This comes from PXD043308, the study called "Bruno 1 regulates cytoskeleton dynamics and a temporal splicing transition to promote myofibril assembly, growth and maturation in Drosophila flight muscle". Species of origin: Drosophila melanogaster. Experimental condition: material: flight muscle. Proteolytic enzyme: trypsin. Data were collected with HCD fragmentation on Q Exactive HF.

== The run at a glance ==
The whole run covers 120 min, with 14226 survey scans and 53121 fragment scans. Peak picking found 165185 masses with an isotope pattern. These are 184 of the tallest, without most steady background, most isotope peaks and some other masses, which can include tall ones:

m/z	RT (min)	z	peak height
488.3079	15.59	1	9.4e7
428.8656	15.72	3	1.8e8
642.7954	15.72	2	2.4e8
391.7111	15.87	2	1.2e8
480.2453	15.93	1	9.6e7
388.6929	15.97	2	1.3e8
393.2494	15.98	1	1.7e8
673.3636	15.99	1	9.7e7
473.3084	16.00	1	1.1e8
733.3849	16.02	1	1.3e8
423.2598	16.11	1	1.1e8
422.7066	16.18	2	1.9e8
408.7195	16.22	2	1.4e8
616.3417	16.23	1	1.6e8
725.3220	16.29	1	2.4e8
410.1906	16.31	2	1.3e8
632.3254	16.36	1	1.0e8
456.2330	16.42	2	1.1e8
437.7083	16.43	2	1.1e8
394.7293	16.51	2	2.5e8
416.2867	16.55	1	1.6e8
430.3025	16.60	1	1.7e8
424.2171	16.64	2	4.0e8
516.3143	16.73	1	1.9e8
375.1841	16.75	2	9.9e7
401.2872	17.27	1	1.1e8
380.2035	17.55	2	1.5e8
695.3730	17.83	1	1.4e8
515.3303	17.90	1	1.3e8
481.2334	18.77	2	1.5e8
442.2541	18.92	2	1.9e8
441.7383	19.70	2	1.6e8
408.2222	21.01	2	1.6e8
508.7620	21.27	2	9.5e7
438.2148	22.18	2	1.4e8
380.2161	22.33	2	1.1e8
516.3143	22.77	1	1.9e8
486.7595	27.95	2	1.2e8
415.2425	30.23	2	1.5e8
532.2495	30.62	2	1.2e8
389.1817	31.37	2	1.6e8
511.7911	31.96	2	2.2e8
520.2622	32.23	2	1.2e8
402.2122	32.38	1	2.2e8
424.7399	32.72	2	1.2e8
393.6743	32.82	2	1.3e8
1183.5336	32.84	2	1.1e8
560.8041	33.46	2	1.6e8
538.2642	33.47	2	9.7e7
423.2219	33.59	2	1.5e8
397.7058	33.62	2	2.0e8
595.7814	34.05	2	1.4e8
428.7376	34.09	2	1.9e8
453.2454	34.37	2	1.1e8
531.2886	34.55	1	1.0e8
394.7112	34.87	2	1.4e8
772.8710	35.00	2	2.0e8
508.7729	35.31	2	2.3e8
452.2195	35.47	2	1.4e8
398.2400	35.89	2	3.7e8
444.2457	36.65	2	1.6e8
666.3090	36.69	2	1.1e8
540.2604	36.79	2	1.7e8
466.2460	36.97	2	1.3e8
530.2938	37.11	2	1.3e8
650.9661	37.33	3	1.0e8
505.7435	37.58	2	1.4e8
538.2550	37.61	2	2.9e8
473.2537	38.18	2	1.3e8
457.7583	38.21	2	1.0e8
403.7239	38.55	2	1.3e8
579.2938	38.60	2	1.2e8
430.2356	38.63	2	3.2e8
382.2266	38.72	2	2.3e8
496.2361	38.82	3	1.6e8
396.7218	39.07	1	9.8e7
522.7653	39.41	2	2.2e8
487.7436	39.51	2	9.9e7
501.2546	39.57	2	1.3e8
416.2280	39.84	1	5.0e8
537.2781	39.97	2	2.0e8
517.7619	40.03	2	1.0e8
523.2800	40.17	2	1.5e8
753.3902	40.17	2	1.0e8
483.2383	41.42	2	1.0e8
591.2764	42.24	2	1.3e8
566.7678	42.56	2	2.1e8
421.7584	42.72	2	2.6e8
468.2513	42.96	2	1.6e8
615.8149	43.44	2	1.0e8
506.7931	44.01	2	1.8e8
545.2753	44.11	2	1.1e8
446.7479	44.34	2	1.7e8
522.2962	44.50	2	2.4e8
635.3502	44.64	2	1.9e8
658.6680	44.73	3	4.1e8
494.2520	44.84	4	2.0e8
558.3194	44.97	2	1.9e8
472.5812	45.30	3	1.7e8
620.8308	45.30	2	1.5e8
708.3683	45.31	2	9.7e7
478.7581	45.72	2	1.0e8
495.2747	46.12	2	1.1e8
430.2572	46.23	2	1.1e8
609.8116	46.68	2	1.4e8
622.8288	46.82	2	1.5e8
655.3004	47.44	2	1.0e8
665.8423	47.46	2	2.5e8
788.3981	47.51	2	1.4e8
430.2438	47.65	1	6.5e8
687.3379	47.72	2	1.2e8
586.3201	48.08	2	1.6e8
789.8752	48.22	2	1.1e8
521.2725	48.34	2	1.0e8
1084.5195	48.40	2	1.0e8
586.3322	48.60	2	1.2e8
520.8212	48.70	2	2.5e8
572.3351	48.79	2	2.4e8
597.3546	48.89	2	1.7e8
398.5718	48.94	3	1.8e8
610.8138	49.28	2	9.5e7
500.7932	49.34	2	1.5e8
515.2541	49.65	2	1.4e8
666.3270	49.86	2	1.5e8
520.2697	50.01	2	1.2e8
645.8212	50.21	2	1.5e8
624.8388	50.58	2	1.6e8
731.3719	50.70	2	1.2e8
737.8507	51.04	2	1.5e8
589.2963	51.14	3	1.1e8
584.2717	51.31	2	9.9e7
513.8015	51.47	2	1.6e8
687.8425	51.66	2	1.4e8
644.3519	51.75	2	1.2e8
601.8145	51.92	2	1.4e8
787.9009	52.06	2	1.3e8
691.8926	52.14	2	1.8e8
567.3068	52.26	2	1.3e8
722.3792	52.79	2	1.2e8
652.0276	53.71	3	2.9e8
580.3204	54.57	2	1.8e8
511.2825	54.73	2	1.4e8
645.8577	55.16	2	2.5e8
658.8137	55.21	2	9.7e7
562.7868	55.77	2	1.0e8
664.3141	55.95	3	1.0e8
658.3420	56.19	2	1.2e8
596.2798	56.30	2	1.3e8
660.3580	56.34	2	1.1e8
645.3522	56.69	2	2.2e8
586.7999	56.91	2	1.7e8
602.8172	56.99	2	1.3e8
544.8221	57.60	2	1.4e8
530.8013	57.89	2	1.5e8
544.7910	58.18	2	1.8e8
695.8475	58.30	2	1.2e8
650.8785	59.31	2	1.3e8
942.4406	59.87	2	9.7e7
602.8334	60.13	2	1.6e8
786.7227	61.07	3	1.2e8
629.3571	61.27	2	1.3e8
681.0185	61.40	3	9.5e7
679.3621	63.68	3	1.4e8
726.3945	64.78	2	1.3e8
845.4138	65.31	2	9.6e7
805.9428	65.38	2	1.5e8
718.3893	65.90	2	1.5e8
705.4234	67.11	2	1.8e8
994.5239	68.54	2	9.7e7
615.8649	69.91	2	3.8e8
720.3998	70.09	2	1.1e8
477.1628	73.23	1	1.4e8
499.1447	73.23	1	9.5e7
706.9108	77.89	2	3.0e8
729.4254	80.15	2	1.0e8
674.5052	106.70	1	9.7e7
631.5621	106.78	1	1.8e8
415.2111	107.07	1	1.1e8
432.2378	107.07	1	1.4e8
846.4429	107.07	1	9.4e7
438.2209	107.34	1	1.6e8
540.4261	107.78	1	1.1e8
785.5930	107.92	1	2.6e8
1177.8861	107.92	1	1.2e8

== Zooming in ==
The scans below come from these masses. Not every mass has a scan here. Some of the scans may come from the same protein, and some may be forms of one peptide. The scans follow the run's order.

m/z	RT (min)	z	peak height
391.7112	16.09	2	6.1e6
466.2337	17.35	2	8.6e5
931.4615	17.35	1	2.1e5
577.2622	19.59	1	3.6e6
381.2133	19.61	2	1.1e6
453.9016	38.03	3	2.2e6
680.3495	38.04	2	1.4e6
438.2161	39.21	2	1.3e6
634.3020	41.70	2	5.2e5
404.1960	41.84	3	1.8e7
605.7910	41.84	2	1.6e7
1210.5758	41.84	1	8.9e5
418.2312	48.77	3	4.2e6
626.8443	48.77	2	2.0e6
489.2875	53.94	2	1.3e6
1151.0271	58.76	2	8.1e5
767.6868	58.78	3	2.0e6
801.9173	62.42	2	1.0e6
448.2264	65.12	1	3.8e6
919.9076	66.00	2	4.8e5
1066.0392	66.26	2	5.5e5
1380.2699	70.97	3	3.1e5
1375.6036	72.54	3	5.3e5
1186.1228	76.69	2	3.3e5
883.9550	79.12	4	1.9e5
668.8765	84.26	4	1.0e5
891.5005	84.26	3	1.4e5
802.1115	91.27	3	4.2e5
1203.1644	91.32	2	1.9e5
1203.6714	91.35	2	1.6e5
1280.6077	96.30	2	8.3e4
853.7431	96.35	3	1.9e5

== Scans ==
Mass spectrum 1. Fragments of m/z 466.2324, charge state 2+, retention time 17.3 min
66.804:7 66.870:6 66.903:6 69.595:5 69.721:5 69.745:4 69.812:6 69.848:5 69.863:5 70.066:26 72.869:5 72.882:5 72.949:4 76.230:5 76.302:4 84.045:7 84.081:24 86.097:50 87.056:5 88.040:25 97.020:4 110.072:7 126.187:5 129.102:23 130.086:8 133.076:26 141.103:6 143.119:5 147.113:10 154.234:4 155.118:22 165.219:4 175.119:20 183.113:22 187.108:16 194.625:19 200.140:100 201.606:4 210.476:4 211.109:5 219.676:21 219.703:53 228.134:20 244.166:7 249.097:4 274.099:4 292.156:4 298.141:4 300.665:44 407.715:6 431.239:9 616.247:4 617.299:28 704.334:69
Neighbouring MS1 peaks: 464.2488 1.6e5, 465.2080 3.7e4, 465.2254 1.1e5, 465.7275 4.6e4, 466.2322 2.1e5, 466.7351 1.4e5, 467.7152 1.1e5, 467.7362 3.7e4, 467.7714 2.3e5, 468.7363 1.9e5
Peak assignments:
175.119	y1 +R
431.239	y3 +QQ
617.299	y5 +GE
704.334	y6 +S
228.134	b2 +NL
211.109	b2-NH3
298.141	b3-NH3
87.056	a1
200.140	a2
84.045	E-H2O immonium
86.097	L/I immonium
Best hit: NLSGEQQR (90%)

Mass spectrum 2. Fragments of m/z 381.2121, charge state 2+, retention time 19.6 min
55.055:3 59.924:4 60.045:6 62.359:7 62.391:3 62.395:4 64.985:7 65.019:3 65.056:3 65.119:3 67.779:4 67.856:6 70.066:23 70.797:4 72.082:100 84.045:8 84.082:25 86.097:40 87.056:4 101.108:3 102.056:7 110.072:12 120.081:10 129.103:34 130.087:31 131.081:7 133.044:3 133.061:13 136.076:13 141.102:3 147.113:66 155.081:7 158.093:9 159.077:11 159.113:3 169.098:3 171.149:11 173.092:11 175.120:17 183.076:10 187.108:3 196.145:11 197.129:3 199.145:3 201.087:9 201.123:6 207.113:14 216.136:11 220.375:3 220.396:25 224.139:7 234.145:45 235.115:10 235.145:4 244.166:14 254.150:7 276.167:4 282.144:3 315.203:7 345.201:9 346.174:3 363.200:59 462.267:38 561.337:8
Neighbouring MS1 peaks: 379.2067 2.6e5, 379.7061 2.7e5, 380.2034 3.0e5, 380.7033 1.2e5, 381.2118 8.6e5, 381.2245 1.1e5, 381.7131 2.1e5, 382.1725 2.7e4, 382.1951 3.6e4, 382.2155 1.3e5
Peak assignments:
175.120	y1 +R
276.167	y2 +T
363.200	y3 +S
462.267	y4 +V
561.337	y5 +V
201.087	b2 +EA
158.093	y1-NH3
346.174	y3-NH3
183.076	b2-H2O
282.144	b3-H2O
102.056	a1
173.092	a2
60.045	S immonium
72.082	V immonium
84.045	E-H2O immonium
Best hit: EAVVSTR (98%)

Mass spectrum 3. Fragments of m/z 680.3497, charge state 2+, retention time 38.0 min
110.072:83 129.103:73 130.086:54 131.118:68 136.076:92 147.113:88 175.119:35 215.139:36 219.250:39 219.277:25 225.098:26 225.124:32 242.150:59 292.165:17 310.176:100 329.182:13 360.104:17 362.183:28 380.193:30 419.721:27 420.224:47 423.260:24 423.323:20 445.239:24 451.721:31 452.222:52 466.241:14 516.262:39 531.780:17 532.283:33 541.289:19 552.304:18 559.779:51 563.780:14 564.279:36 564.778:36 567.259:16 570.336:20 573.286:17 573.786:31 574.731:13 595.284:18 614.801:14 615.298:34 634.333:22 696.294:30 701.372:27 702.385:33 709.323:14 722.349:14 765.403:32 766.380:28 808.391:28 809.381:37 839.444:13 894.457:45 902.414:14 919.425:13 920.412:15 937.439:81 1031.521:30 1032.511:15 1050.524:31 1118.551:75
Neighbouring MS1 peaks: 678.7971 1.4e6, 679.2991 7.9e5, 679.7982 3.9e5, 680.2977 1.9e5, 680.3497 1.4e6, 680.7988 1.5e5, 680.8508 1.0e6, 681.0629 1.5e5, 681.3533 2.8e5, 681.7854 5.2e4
Peak assignments:
147.113	y1 +K
310.176	y2 +Y
423.260	y3 +I
552.304	y4 +E
894.457	y7 +ENV
1031.521	y8 +H
516.262	y8^2
1118.551	y9 +S
559.779	y9^2
242.150	b2 +LQ
329.182	b3 +S
466.241	b4 +H
595.284	b5 +E
709.323	b6 +N
808.391	b7 +V
937.439	b8 +E
1050.524	b9 +I
129.103	y1-H2O
130.086	y1-NH3
292.165	y2-H2O
614.801	y10-H2O^2
615.298	y10-NH3^2
225.124	b2-NH3
919.425	b8-H2O
920.412	b8-NH3
1032.511	b9-H2O
225.098	internal-SH
110.072	H immonium
136.076	Y immonium
Best hit: LQSHENVEIYK (99%)

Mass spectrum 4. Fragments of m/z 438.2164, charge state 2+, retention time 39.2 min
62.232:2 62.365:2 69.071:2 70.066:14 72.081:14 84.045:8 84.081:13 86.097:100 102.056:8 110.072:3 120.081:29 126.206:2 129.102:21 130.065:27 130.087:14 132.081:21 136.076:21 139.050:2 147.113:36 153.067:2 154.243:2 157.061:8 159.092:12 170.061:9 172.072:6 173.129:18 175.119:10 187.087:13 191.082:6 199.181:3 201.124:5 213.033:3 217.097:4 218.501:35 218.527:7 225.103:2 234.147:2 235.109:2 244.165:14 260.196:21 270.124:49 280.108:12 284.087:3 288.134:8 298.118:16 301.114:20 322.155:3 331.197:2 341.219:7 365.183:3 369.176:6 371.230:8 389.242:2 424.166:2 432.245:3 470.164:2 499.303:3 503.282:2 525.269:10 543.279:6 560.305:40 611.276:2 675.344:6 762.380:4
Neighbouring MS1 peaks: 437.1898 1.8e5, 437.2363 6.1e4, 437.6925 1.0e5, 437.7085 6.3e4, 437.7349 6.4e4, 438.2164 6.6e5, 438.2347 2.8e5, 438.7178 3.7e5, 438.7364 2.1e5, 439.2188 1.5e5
Peak assignments:
147.113	y1 +K
260.196	y2 +I
389.242	y3 +E
503.282	y4 +N
560.305	y5 +G
129.102	y1-H2O
130.087	y1-NH3
371.230	y3-H2O
543.279	y5-NH3
365.183	y6-NH3^2
298.118	b2-H2O
470.164	b4-NH3
102.056	a1
288.134	a2
301.114	internal-GNE
84.045	E-H2O immonium
84.081	K-NH3 immonium
86.097	L/I immonium
159.092	W immonium
Best hit: EWGNEIK (99%)
Looks chimeric with: ISGWTSPK [z=2] - b2 201.124, y2 244.165, y3 331.197, y4 432.245, y6 675.344, y7 762.380

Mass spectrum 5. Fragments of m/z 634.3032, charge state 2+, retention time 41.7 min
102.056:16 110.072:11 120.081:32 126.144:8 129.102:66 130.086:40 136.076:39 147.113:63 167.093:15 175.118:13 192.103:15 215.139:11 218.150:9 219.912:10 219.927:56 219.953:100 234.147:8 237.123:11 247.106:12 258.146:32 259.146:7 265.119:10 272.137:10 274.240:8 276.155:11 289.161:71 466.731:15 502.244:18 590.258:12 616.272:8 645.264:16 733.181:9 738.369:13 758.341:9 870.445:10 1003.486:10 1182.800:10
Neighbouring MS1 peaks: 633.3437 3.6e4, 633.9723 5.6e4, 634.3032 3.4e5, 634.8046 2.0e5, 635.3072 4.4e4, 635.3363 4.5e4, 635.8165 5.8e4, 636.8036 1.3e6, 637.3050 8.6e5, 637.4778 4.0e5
Peak assignments:
147.113	y1 +K
276.155	y2 +E
738.369	y6
466.731	y7^2 +H[Carbamidomethyl]
1003.486	y8 +A
502.244	y8^2
265.119	b2 +YT
645.264	b5 +AH[Carbamidomethyl]D
758.341	b6 +I
129.102	y1-H2O
130.086	y1-NH3
258.146	y2-H2O
247.106	b2-H2O
237.123	a2
102.056	E immonium
110.072	H immonium
120.081	F immonium
136.076	Y immonium
Best hit: YTAH[Carbamidomethyl]DISFEK (75%)

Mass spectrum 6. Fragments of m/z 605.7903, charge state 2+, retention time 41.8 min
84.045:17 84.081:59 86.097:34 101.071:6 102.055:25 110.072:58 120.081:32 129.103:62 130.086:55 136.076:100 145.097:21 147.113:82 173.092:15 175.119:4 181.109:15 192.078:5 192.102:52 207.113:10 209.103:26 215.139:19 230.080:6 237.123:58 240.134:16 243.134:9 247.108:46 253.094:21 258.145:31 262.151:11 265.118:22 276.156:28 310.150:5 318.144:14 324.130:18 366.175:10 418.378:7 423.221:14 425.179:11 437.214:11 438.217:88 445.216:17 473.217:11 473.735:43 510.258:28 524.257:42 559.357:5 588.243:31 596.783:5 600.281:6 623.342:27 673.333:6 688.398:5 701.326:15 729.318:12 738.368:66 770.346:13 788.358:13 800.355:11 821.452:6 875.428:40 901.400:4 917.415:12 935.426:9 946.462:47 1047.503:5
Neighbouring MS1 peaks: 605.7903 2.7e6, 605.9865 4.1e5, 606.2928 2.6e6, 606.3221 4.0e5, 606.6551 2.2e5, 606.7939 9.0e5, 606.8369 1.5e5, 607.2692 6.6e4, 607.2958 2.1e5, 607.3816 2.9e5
Peak assignments:
147.113	y1 +K
276.156	y2 +E
423.221	y3 +F
510.258	y4 +S
623.342	y5 +I
738.368	y6 +D
875.428	y7 +H
438.217	y7^2
946.462	y8 +A
473.735	y8^2
1047.503	y9 +T
524.257	y9^2
265.118	b2 +YT
473.217	b4 +AH
588.243	b5 +D
701.326	b6 +I
788.358	b7 +S
935.426	b8 +F
129.103	y1-H2O
130.086	y1-NH3
258.145	y2-H2O
247.108	b2-H2O
318.144	b3-H2O
770.346	b7-H2O
917.415	b8-H2O
237.123	a2
445.216	a4
673.333	a6
596.783	precursor-H2O^2
145.097	internal-TA-CO
173.092	internal-TA
181.109	internal-AH-CO
209.103	internal-AH
253.094	internal-HD
310.150	internal-TAH
324.130	internal-AHD
366.175	internal-HDI
425.179	internal-TAHD
437.214	internal-AHDI
84.045	E-H2O immonium
84.081	K-NH3 immonium
86.097	L/I immonium
102.055	E immonium
110.072	H immonium
120.081	F immonium
136.076	Y immonium
Best hit: YTAHDISFEK (99%)

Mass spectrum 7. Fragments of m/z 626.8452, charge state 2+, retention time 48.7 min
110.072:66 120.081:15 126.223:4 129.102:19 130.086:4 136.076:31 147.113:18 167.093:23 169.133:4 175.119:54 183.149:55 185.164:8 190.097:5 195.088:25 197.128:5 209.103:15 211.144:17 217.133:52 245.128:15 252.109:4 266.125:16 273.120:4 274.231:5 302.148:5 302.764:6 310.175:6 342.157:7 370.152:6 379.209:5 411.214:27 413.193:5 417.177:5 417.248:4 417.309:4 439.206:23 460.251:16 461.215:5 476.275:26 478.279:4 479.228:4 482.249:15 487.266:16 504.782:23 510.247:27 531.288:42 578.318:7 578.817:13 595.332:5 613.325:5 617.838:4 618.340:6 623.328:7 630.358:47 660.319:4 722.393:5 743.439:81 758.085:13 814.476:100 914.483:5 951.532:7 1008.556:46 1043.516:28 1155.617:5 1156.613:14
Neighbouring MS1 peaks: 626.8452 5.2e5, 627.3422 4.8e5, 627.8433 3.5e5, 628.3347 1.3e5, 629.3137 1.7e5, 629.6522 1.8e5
Peak assignments:
175.119	y1 +R
460.251	y4 +GID
531.288	y5 +A
630.358	y6 +V
743.439	y7 +L
814.476	y8 +A
951.532	y9 +H
476.275	y9^2
1008.556	y10 +G
504.782	y10^2
1155.617	y11 +F
578.318	y11^2
245.128	b2 +PF
302.148	b3 +G
439.206	b4 +H
510.247	b5 +A
623.328	b6 +L
722.393	b7 +V
273.120	y2-NH3
613.325	y6-NH3
217.133	a2
411.214	a4
482.249	a5
595.332	a6
617.838	precursor-H2O^2
167.093	internal-GH-CO
195.088	internal-GH
209.103	internal-HA
266.125	internal-GHA
342.157	internal-FGH
379.209	internal-GHAL
413.193	internal-FGHA
110.072	H immonium
120.081	F immonium
618.340	precursor-H2O^2 M+1
Best hit: PFGHALVAGIDR (99%)

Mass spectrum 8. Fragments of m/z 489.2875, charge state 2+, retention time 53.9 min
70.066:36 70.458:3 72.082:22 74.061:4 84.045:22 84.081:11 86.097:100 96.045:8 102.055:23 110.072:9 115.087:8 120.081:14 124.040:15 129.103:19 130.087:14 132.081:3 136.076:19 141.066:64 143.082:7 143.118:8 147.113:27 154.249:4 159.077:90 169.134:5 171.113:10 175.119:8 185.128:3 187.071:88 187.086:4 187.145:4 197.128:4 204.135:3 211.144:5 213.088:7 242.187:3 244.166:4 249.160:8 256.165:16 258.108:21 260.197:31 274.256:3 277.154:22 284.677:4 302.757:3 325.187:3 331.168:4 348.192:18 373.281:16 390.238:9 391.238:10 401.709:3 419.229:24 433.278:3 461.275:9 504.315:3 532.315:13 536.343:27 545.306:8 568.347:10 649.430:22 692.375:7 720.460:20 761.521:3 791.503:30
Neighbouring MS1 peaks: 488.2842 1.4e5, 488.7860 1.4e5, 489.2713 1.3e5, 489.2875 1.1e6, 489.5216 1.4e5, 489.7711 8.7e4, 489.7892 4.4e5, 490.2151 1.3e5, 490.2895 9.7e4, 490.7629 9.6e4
Peak assignments:
147.113	y1 +K
260.197	y2 +I
373.281	y3 +L
720.460	y6 +VFT
258.108	b2 +EQ
129.103	y1-H2O
130.087	y1-NH3
242.187	y2-H2O
102.055	a1
348.192	internal-VFT
461.275	internal-VFTL
72.082	V immonium
74.061	T immonium
84.045	E-H2O immonium
84.081	K-NH3 immonium
86.097	L/I immonium
120.081	F immonium
Best hit: EQVFTLIK (25%)

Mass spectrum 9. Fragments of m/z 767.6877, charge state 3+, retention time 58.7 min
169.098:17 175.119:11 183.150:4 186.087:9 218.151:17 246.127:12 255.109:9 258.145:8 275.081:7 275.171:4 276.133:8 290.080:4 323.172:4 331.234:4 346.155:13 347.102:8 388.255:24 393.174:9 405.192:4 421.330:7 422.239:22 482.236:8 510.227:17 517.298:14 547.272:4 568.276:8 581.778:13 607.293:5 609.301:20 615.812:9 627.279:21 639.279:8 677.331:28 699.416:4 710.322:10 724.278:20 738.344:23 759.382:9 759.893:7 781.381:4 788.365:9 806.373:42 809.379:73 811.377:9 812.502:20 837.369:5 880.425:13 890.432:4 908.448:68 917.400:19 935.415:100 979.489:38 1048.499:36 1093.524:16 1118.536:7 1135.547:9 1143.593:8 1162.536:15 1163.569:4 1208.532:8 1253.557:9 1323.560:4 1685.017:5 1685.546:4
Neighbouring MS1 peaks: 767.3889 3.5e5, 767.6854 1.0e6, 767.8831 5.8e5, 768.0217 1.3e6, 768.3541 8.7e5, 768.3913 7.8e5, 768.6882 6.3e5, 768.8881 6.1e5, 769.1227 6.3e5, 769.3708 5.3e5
Peak assignments:
218.151	y2 +AK
331.234	y3 +L
388.255	y4 +G
517.298	y5 +E
677.331	y6 +C[Carbamidomethyl]
806.373	y7 +E
935.415	y8 +E
1048.499	y9 +I
1208.532	y10 +C[Carbamidomethyl]
510.227	b5
609.301	b6 +V
738.344	b7 +E
809.379	b8 +A
405.192	b8^2
908.448	b9 +V
979.489	b10 +A
1093.524	b11 +N
547.272	b11^2
1253.557	b12 +C[Carbamidomethyl]
627.279	b12^2
788.365	y7-H2O
917.400	y8-H2O
890.432	b9-H2O
258.145	a3
482.236	a5
781.381	a8
186.087	internal-AN
275.081	internal-NC[Carbamidomethyl]
290.080	internal-EC[Carbamidomethyl]
347.102	internal-C[Carbamidomethyl]EG
Best hit: VADSHVEAVANC[Carbamidomethyl]IEEC[Carbamidomethyl]EGLAK (99%)

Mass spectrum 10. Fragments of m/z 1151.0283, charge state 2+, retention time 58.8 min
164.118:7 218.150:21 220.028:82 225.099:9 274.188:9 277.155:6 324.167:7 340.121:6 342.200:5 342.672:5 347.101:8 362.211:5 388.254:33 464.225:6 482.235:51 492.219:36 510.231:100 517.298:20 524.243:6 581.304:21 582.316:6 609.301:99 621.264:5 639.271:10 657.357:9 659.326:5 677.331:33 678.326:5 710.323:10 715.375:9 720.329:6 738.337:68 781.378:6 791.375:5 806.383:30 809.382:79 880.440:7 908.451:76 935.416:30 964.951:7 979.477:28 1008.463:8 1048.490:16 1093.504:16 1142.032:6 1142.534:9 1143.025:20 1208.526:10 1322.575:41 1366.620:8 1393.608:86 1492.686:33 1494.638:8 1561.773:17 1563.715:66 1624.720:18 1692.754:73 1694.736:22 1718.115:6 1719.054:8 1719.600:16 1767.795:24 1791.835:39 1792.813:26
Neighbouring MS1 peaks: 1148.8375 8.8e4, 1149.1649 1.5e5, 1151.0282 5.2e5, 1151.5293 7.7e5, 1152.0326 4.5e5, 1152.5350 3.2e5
The same neutral mass as scan 9, in a different charge state and at about the same time. Shared peaks include scan 9's y2, y4, y5, y6, y7, y8, y9 and y10.
Peak assignments:
218.150	y2 +AK
388.254	y4 +GL
517.298	y5 +E
677.331	y6 +C[Carbamidomethyl]
806.383	y7 +E
935.416	y8 +E
1048.490	y9 +I
1208.526	y10 +C[Carbamidomethyl]
1322.575	y11 +N
1393.608	y12 +A
1492.686	y13 +V
1563.715	y14 +A
1692.754	y15 +E
1791.835	y16 +V
964.951	y17^2 +H
1008.463	y18^2 +S
510.231	b5
609.301	b6 +V
738.337	b7 +E
809.382	b8 +A
908.451	b9 +V
979.477	b10 +A
1366.620	b13 +NC[Carbamidomethyl]I
1624.720	b15 +EE
659.326	y6-H2O
492.219	b5-H2O
720.329	b7-H2O
791.375	b8-H2O
482.235	a5
581.304	a6
1142.032	precursor-H2O^2
1142.534	precursor-NH3^2
225.099	internal-SH
324.167	internal-SHV
347.101	internal-C[Carbamidomethyl]EG
1143.025	precursor-NH3^2 M+1
Best hit: VADSHVEAVANC[Carbamidomethyl]IEEC[Carbamidomethyl]EGLAK (99%)

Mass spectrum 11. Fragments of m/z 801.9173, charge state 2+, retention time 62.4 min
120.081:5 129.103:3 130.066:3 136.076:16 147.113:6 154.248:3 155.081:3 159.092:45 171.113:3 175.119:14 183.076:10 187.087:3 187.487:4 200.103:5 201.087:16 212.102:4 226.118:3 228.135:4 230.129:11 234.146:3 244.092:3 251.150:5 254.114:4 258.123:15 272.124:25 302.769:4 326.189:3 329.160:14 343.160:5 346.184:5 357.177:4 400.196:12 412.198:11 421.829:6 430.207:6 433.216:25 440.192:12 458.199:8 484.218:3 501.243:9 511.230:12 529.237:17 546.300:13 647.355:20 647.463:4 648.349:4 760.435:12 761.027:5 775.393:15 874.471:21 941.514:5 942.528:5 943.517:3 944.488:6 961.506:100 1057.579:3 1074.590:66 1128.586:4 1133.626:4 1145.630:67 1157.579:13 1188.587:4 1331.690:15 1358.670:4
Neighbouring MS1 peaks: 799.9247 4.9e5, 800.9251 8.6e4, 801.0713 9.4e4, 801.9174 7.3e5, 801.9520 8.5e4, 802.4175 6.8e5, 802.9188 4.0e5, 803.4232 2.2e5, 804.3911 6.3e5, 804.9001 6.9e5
Peak assignments:
175.119	y1 +R
346.184	y3 +GN
433.216	y4 +S
546.300	y5 +I
760.435	y7 +LT
874.471	y8 +N
961.506	y9 +S
1074.590	y10 +I
1145.630	y11 +A
201.087	b2 +EA
272.124	b3 +A
458.199	b4 +W
529.237	b5 +A
329.160	y3-NH3
944.488	y9-NH3
183.076	b2-H2O
254.114	b3-H2O
440.192	b4-H2O
511.230	b5-H2O
430.207	a4
501.243	a5
228.135	internal-NL
230.129	internal-AW-CO
258.123	internal-AW
400.196	internal-AAWA
159.092	W immonium
Best hit: EAAWAISNLTISGNR (99%)

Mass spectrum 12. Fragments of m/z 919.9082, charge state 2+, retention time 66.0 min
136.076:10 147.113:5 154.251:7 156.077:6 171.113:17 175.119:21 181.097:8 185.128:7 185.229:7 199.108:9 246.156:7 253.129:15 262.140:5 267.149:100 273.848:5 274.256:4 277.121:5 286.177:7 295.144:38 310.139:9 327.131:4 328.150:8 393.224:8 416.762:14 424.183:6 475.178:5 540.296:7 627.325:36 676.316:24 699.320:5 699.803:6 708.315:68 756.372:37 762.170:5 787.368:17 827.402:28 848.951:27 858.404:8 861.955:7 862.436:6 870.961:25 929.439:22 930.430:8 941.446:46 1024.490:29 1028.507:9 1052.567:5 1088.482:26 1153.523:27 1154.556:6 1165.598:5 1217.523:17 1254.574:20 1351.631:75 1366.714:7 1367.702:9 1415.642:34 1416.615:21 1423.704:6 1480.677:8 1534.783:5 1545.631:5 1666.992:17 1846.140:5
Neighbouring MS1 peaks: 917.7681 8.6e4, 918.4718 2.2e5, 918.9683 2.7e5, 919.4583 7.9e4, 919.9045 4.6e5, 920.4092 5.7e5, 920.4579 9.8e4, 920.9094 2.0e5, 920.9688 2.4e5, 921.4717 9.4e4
Peak assignments:
175.119	y1 +R
246.156	y2 +A
393.224	y3 +F
540.296	y4 +F
627.325	y5 +S
756.372	y6 +E
827.402	y7 +A
941.446	y8 +N
1088.482	y9 +M[Oxidation]
1217.523	y10 +E
708.315	y12^2 +PT
295.144	b2 +FF
424.183	b3 +E
1024.490	y9-CH4SO
1153.523	y10-CH4SO
1254.574	y11-CH4SO
1351.631	y12-CH4SO
676.316	y12-CH4SO^2
699.803	y12-NH3^2
1480.677	y13-CH4SO
267.149	a2
171.113	internal-PT-CO
181.097	internal-PT-H2O
199.108	internal-PT
277.121	internal-FE
310.139	internal-EPT-H2O
328.150	internal-EPT
Best hit: FFEPTEM[Oxidation]NAESFFAR (99%)

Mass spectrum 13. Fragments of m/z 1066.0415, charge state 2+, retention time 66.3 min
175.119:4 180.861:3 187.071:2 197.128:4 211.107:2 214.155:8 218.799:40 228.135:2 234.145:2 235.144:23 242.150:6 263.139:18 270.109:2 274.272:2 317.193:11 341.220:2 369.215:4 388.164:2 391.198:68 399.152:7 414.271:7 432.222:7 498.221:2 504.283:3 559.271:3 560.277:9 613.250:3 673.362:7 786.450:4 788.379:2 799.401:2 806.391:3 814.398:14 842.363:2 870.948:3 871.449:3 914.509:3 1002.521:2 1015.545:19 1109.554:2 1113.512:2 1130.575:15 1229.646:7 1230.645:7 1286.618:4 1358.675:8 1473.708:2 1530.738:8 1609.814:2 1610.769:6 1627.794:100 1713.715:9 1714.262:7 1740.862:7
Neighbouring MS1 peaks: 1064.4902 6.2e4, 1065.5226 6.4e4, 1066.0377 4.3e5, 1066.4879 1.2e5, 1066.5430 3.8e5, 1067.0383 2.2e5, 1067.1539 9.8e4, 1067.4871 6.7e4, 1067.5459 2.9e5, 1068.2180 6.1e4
Peak assignments:
175.119	y1 +R
317.193	y3 +AA
432.222	y4 +D
560.277	y5 +Q
673.362	y6 +L
786.450	y7 +L
914.509	y8 +Q
1015.545	y9 +T
1130.575	y10 +D
1229.646	y11 +V
1358.675	y12 +E
1473.708	y13 +D
1530.738	y14 +G
1627.794	y15 +P
814.398	y15^2
1740.862	y16 +L
870.948	y16^2
263.139	b2 +YV
391.198	b3 +Q
504.283	b4 +L
1610.769	y15-NH3
235.144	a2
187.071	internal-DA
214.155	internal-QL-CO
228.135	internal-VQ
242.150	internal-QL
270.109	internal-PGD
341.220	internal-VQL
399.152	internal-PGDE
498.221	internal-PGDEV
613.250	internal-PGDEVD
871.449	y16^2 M+1
1230.645	y11 M+1
Best hit: YVQLPGDEVDTQLLQDAAR (99%)

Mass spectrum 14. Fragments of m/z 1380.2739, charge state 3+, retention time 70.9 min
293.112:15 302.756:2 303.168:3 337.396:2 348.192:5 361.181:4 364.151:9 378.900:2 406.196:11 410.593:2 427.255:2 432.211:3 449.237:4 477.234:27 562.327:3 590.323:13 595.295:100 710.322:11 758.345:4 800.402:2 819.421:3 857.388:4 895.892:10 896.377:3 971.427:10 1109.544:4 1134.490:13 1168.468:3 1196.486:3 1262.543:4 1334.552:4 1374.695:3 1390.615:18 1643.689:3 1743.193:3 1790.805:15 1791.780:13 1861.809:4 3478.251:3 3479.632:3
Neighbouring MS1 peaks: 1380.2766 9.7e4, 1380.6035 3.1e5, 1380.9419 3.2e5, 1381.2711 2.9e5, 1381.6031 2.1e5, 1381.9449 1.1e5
Peak assignments:
361.181	y3 +ADR
595.295	y5 +PH
710.322	y6 +D
857.388	y7 +F
971.427	y8 +N
1134.490	y9 +Y
1262.543	y10 +Q
1390.615	y12 +GA
895.892	y16^2
1861.809	y17 +A
348.192	b3 +LAY
477.234	b4 +E
590.323	b5 +I
1109.544	b9
449.237	a4
562.327	a5
293.112	internal-YE
364.151	internal-AYE
406.196	internal-YEI
Best hit: LAYEIIDQYFTDEGEQTNM[Oxidation]APTSDGAQYNFDPHADR (90%)

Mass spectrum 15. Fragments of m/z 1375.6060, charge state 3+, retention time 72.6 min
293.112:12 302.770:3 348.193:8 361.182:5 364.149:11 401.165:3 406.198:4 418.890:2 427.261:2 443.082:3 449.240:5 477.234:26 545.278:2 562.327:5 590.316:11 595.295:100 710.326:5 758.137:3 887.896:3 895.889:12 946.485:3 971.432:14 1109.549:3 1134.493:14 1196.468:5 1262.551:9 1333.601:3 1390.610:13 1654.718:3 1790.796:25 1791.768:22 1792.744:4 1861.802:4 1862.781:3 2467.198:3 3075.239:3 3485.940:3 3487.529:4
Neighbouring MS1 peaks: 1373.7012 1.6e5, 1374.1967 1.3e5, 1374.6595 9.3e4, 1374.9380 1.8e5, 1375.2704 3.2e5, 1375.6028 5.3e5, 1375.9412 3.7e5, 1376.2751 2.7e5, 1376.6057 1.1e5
Peak assignments:
361.182	y3 +ADR
595.295	y5 +PH
710.326	y6 +D
971.432	y8 +NF
1134.493	y9 +Y
1262.551	y10 +Q
1333.601	y11 +A
1390.610	y12 +G
348.193	b3 +LAY
477.234	b4 +E
590.316	b5 +I
946.485	b8 +IDQ
1109.549	b9 +Y
449.240	a4
293.112	internal-YE
364.149	internal-AYE
406.198	internal-YEI
Best hit: LAYEIIDQYFTDEGEQTNM[Oxidation]APSSDGAQYNFDPHADR (90%)

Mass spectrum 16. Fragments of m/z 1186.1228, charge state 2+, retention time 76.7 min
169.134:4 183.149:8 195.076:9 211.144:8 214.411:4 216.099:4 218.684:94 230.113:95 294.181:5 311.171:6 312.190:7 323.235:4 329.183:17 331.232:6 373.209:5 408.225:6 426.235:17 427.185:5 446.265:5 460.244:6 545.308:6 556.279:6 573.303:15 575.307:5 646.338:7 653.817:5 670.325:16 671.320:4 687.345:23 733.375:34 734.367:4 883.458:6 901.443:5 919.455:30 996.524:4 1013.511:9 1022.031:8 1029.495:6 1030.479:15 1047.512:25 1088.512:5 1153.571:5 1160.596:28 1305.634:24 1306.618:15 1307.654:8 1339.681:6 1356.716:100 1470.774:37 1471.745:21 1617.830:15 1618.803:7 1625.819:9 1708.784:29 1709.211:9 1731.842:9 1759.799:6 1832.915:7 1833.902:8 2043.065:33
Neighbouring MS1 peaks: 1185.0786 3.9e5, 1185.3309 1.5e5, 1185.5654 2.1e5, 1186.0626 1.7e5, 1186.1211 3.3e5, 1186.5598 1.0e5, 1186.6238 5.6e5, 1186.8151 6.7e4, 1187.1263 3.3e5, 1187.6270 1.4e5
Peak assignments:
331.232	y3 +ALK
446.265	y4 +D
575.307	y5 +E
646.338	y6 +A
733.375	y7 +S
919.455	y8 +W
1047.512	y9 +Q
1160.596	y10 +L
1356.716	y12 +PV
1470.774	y13 +N
1617.830	y14 +F
1832.915	y16 +TN
2043.065	y18 +PL
1022.031	y18^2
230.113	b2 +TQ
329.183	b3 +V
426.235	b4 +P
901.443	y8-H2O
1029.495	y9-H2O
1030.479	y9-NH3
1339.681	y12-NH3
1013.511	y18-NH3^2
311.171	b3-H2O
408.225	b4-H2O
883.458	b8-H2O
183.149	internal-PL-CO
211.144	internal-PL
216.099	internal-TN
294.181	internal-PLT-H2O
312.190	internal-PLT
573.303	internal-PLTNF
687.345	internal-PLTNFN
Best hit: TQVPLTNFNPVLQWSAEDALK (99%)

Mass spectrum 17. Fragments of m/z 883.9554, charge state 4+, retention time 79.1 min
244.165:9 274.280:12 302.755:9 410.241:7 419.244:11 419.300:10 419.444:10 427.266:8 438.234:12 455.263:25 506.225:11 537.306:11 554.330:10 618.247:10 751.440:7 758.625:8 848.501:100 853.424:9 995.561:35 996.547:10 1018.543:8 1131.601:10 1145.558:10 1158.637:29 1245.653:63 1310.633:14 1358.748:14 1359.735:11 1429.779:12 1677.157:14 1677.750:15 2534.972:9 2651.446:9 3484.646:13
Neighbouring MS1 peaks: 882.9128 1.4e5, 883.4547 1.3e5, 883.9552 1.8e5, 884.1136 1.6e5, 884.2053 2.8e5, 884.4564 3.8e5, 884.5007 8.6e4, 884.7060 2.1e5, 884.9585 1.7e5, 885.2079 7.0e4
Peak assignments:
244.165	y2 +PK
751.440	y7
848.501	y8 +P
995.561	y9 +F
1158.637	y10 +Y
1245.653	y11 +S
1358.748	y12 +L
1429.779	y13 +A
455.263	b5
554.330	b6 +V
438.234	b5-NH3
537.306	b6-NH3
427.266	a5
506.225	internal-LNYD
Best hit: AVGNIVTGSDEQTQVVLNYDALSYFPGLLSHPK (90%)

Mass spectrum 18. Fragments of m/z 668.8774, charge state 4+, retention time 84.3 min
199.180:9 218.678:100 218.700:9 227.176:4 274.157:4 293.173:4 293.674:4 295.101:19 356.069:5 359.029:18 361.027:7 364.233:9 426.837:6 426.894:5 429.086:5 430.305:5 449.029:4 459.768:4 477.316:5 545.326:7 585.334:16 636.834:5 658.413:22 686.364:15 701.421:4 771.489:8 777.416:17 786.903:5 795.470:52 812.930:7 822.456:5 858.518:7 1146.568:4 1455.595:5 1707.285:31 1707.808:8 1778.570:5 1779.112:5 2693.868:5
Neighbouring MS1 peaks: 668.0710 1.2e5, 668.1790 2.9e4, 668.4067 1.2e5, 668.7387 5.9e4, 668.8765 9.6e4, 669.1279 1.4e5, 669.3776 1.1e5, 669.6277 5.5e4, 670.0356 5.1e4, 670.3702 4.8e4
Peak assignments:
430.305	y4
545.326	y5 +D
658.413	y6 +I
771.489	y7 +L
858.518	y8 +S
227.176	b2 +II
364.233	b3 +H
477.316	b4 +L
636.834	b11^2
686.364	b12^2 +V
777.416	b14-H2O^2
812.930	b15-H2O^2
199.180	a2
Best hit: IIHLLNDQHMGVVTAATSLIDALVK (90%)

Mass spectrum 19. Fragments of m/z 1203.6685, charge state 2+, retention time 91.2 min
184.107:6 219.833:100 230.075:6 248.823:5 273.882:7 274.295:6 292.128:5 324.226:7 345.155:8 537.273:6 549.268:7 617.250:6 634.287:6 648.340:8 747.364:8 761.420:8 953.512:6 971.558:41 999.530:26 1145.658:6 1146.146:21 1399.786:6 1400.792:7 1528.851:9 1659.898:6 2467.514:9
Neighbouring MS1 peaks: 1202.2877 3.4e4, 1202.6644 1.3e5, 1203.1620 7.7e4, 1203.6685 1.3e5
Peak assignments:
549.268	y4
648.340	y5 +V
761.420	y6 +L
971.558	y8 +PI
1399.786	y12
1145.658	y20^2
292.128	b3-NH3
634.287	b6-NH3
747.364	b7-NH3
184.107	a2
324.226	internal-ILP
1400.792	y12 M+1
Best hit: NPPINDLIQSDILPILVEC[Carbamidomethyl]LK via the M+2 peak (85%)

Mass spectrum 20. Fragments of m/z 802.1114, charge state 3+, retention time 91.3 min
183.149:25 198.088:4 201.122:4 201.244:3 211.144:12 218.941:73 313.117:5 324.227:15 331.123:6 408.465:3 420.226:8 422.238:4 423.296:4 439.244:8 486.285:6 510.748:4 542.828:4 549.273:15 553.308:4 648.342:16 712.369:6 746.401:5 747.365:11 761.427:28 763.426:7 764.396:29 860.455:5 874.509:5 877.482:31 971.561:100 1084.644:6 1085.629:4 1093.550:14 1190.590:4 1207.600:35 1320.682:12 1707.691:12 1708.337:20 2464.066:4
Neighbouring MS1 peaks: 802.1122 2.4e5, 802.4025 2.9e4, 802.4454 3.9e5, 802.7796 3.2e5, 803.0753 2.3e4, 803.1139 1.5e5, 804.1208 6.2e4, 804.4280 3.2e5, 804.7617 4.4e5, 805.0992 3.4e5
Peak assignments:
420.226	y3 +C[Carbamidomethyl]LK
549.273	y4 +E
648.342	y5 +V
761.427	y6 +L
874.509	y7 +I
971.561	y8 +P
486.285	y8^2
1084.644	y9 +L
542.828	y9^2
422.238	b4
764.396	b7 +NDL
877.482	b8 +I
1207.600	b11 +QSD
1320.682	b12 +I
747.365	b7-NH3
860.455	b8-NH3
183.149	internal-PI-CO
211.144	internal-PI
313.117	internal-QSD-H2O
324.227	internal-ILP
331.123	internal-QSD
423.296	internal-PILV
712.369	internal-PILVEC[Carbamidomethyl]
Best hit: NPPINDLIQSDILPILVEC[Carbamidomethyl]LK (99%)

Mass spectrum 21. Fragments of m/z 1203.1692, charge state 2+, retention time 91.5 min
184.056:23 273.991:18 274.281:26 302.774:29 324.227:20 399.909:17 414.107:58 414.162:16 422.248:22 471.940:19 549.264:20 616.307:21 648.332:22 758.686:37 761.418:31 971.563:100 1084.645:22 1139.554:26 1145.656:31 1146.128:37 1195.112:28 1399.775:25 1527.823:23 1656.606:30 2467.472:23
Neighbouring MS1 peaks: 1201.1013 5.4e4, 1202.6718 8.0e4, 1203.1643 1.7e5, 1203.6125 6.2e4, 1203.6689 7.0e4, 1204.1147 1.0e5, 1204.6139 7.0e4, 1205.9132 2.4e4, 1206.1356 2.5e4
Peak assignments:
549.264	y4
648.332	y5 +V
761.418	y6 +L
971.563	y8 +PI
1084.645	y9 +L
1399.775	y12 +SDI
1527.823	y13 +Q
1145.656	y20^2
324.227	internal-ILP
Best hit: NPPINDLIQSDILPILVEC[Carbamidomethyl]LK via the M+1 peak (80%); or NPPIN[Deamidated]DLIQSDILPILVEC[Carbamidomethyl]LK (5%)
The 1 Da shift has two readings: isotope or deamidation.

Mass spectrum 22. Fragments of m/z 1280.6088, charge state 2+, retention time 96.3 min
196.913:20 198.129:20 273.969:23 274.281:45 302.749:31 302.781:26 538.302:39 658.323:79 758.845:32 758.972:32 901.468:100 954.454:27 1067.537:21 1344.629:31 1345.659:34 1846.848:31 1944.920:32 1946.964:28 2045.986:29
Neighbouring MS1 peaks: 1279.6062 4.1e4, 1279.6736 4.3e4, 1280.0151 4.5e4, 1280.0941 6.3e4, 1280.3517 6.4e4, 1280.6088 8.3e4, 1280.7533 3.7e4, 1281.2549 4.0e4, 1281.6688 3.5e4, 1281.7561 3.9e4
Peak assignments:
538.302	y4
954.454	y8
1067.537	y9 +L
1344.629	y11 +NY
1944.920	y16
Best hit: GNAEEIVQEMLNYLETADYSIR via the M+2 peak (45%); or GNAEEIVQ[Deamidated]EMLNYLETADYSIR via the M+1 peak (10%); or GN[Deamidated]AEEIVQEMLNYLETADYSIR via the M+1 peak (5%)
The 1 Da shift has two readings: isotope or deamidation.

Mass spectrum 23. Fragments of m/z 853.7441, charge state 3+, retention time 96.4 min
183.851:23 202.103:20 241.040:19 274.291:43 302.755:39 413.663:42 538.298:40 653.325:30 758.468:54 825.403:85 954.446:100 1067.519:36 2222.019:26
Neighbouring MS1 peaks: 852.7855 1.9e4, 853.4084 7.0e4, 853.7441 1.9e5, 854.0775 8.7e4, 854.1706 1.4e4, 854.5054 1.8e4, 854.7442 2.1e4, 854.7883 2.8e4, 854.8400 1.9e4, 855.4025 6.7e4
Peak assignments:
538.298	y4
653.325	y5 +D
825.403	y7 +TA
954.446	y8 +E
1067.519	y9 +L
Best hit: GNAEEIVQEMLNYLETADYSIR via the M+1 peak (60%)

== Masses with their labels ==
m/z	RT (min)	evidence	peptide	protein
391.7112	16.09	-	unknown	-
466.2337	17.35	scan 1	NLSGEQQR	AP-2alpha
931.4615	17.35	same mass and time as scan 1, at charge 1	NLSGEQQR	AP-2alpha
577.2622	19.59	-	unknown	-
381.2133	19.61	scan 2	EAVVSTR	U6 snRNA-associated Sm-like protein LSm2 (Q9VTW6)
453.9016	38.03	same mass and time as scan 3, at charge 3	LQSHENVEIYK	Kap-alpha3
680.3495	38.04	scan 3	LQSHENVEIYK	Kap-alpha3
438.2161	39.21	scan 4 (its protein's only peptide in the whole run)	EWGNEIK	VhaM9.7-b (rests on one peptide)
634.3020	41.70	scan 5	YTAH[Carbamidomethyl]DISFEK (uncertain)	RpL27, if the peptide is right
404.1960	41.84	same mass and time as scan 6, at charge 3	YTAHDISFEK	RpL27
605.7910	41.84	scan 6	YTAHDISFEK	RpL27
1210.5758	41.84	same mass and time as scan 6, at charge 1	YTAHDISFEK	RpL27
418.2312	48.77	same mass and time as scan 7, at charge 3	PFGHALVAGIDR	RpL27
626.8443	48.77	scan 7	PFGHALVAGIDR	RpL27
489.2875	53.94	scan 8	EQVFTLIK (only a guess)	Kap-alpha3, if the peptide is right
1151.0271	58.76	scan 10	VADSHVEAVANC[Carbamidomethyl]IEEC[Carbamidomethyl]EGLAK	Kap-alpha3
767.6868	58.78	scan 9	VADSHVEAVANC[Carbamidomethyl]IEEC[Carbamidomethyl]EGLAK	Kap-alpha3
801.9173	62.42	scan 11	EAAWAISNLTISGNR	Kap-alpha3
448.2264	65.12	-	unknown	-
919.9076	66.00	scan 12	FFEPTEM[Oxidation]NAESFFAR	AP-2alpha
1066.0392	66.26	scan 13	YVQLPGDEVDTQLLQDAAR	U6 snRNA-associated Sm-like protein LSm2 (Q9VTW6)
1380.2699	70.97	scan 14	LAYEIIDQYFTDEGEQTNM[Oxidation]APTSDGAQYNFDPHADR	a variant or close relative of Kap-alpha3
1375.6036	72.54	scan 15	LAYEIIDQYFTDEGEQTNM[Oxidation]APSSDGAQYNFDPHADR	Kap-alpha3
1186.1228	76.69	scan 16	TQVPLTNFNPVLQWSAEDALK	AP-2alpha
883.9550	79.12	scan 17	AVGNIVTGSDEQTQVVLNYDALSYFPGLLSHPK	Kap-alpha3
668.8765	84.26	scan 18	IIHLLNDQHMGVVTAATSLIDALVK	AP-2alpha
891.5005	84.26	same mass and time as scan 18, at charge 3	IIHLLNDQHMGVVTAATSLIDALVK	AP-2alpha
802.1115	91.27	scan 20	NPPINDLIQSDILPILVEC[Carbamidomethyl]LK	Kap-alpha3
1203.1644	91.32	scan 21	NPPINDLIQSDILPILVEC[Carbamidomethyl]LK via the M+1 peak (uncertain)	Kap-alpha3
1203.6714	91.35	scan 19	NPPINDLIQSDILPILVEC[Carbamidomethyl]LK via the M+2 peak	Kap-alpha3
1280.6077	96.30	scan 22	GNAEEIVQEMLNYLETADYSIR via the M+2 peak (only a guess)	AP-2alpha, if the peptide is right
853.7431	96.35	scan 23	GNAEEIVQEMLNYLETADYSIR via the M+1 peak (uncertain)	AP-2alpha, if the peptide is right

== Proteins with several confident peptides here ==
- Scans 1, 12, 16 and 18: 4 peptides of AP-2 complex subunit alpha (AP-2alpha, P91926). These scans cover residues 191-215, 747-767, 827-841 and 844-851 of its 940 residues. Scans 22 and 23 may belong here too.
- Scans 2 and 13: 2 peptides of U6 snRNA-associated Sm-like protein LSm2 (Dmel\CG10418, Q9VTW6). These scans cover residues 69-87 and 89-95 of its 95 residues.
- Scans 3, 9, 10, 11, 14, 15, 17, 19, 20 and 21: 7 peptides of Karyopherin alpha 3 (Kap-alpha3, O76522) or of its close relatives. Scan 8 may belong here too.
- Scans 6 and 7: 2 peptides of 60S ribosomal protein L27 (RpL27, Q9VBN5). These scans cover residues 37-48 and 85-94 of its 135 residues. Scan 5 may belong here too.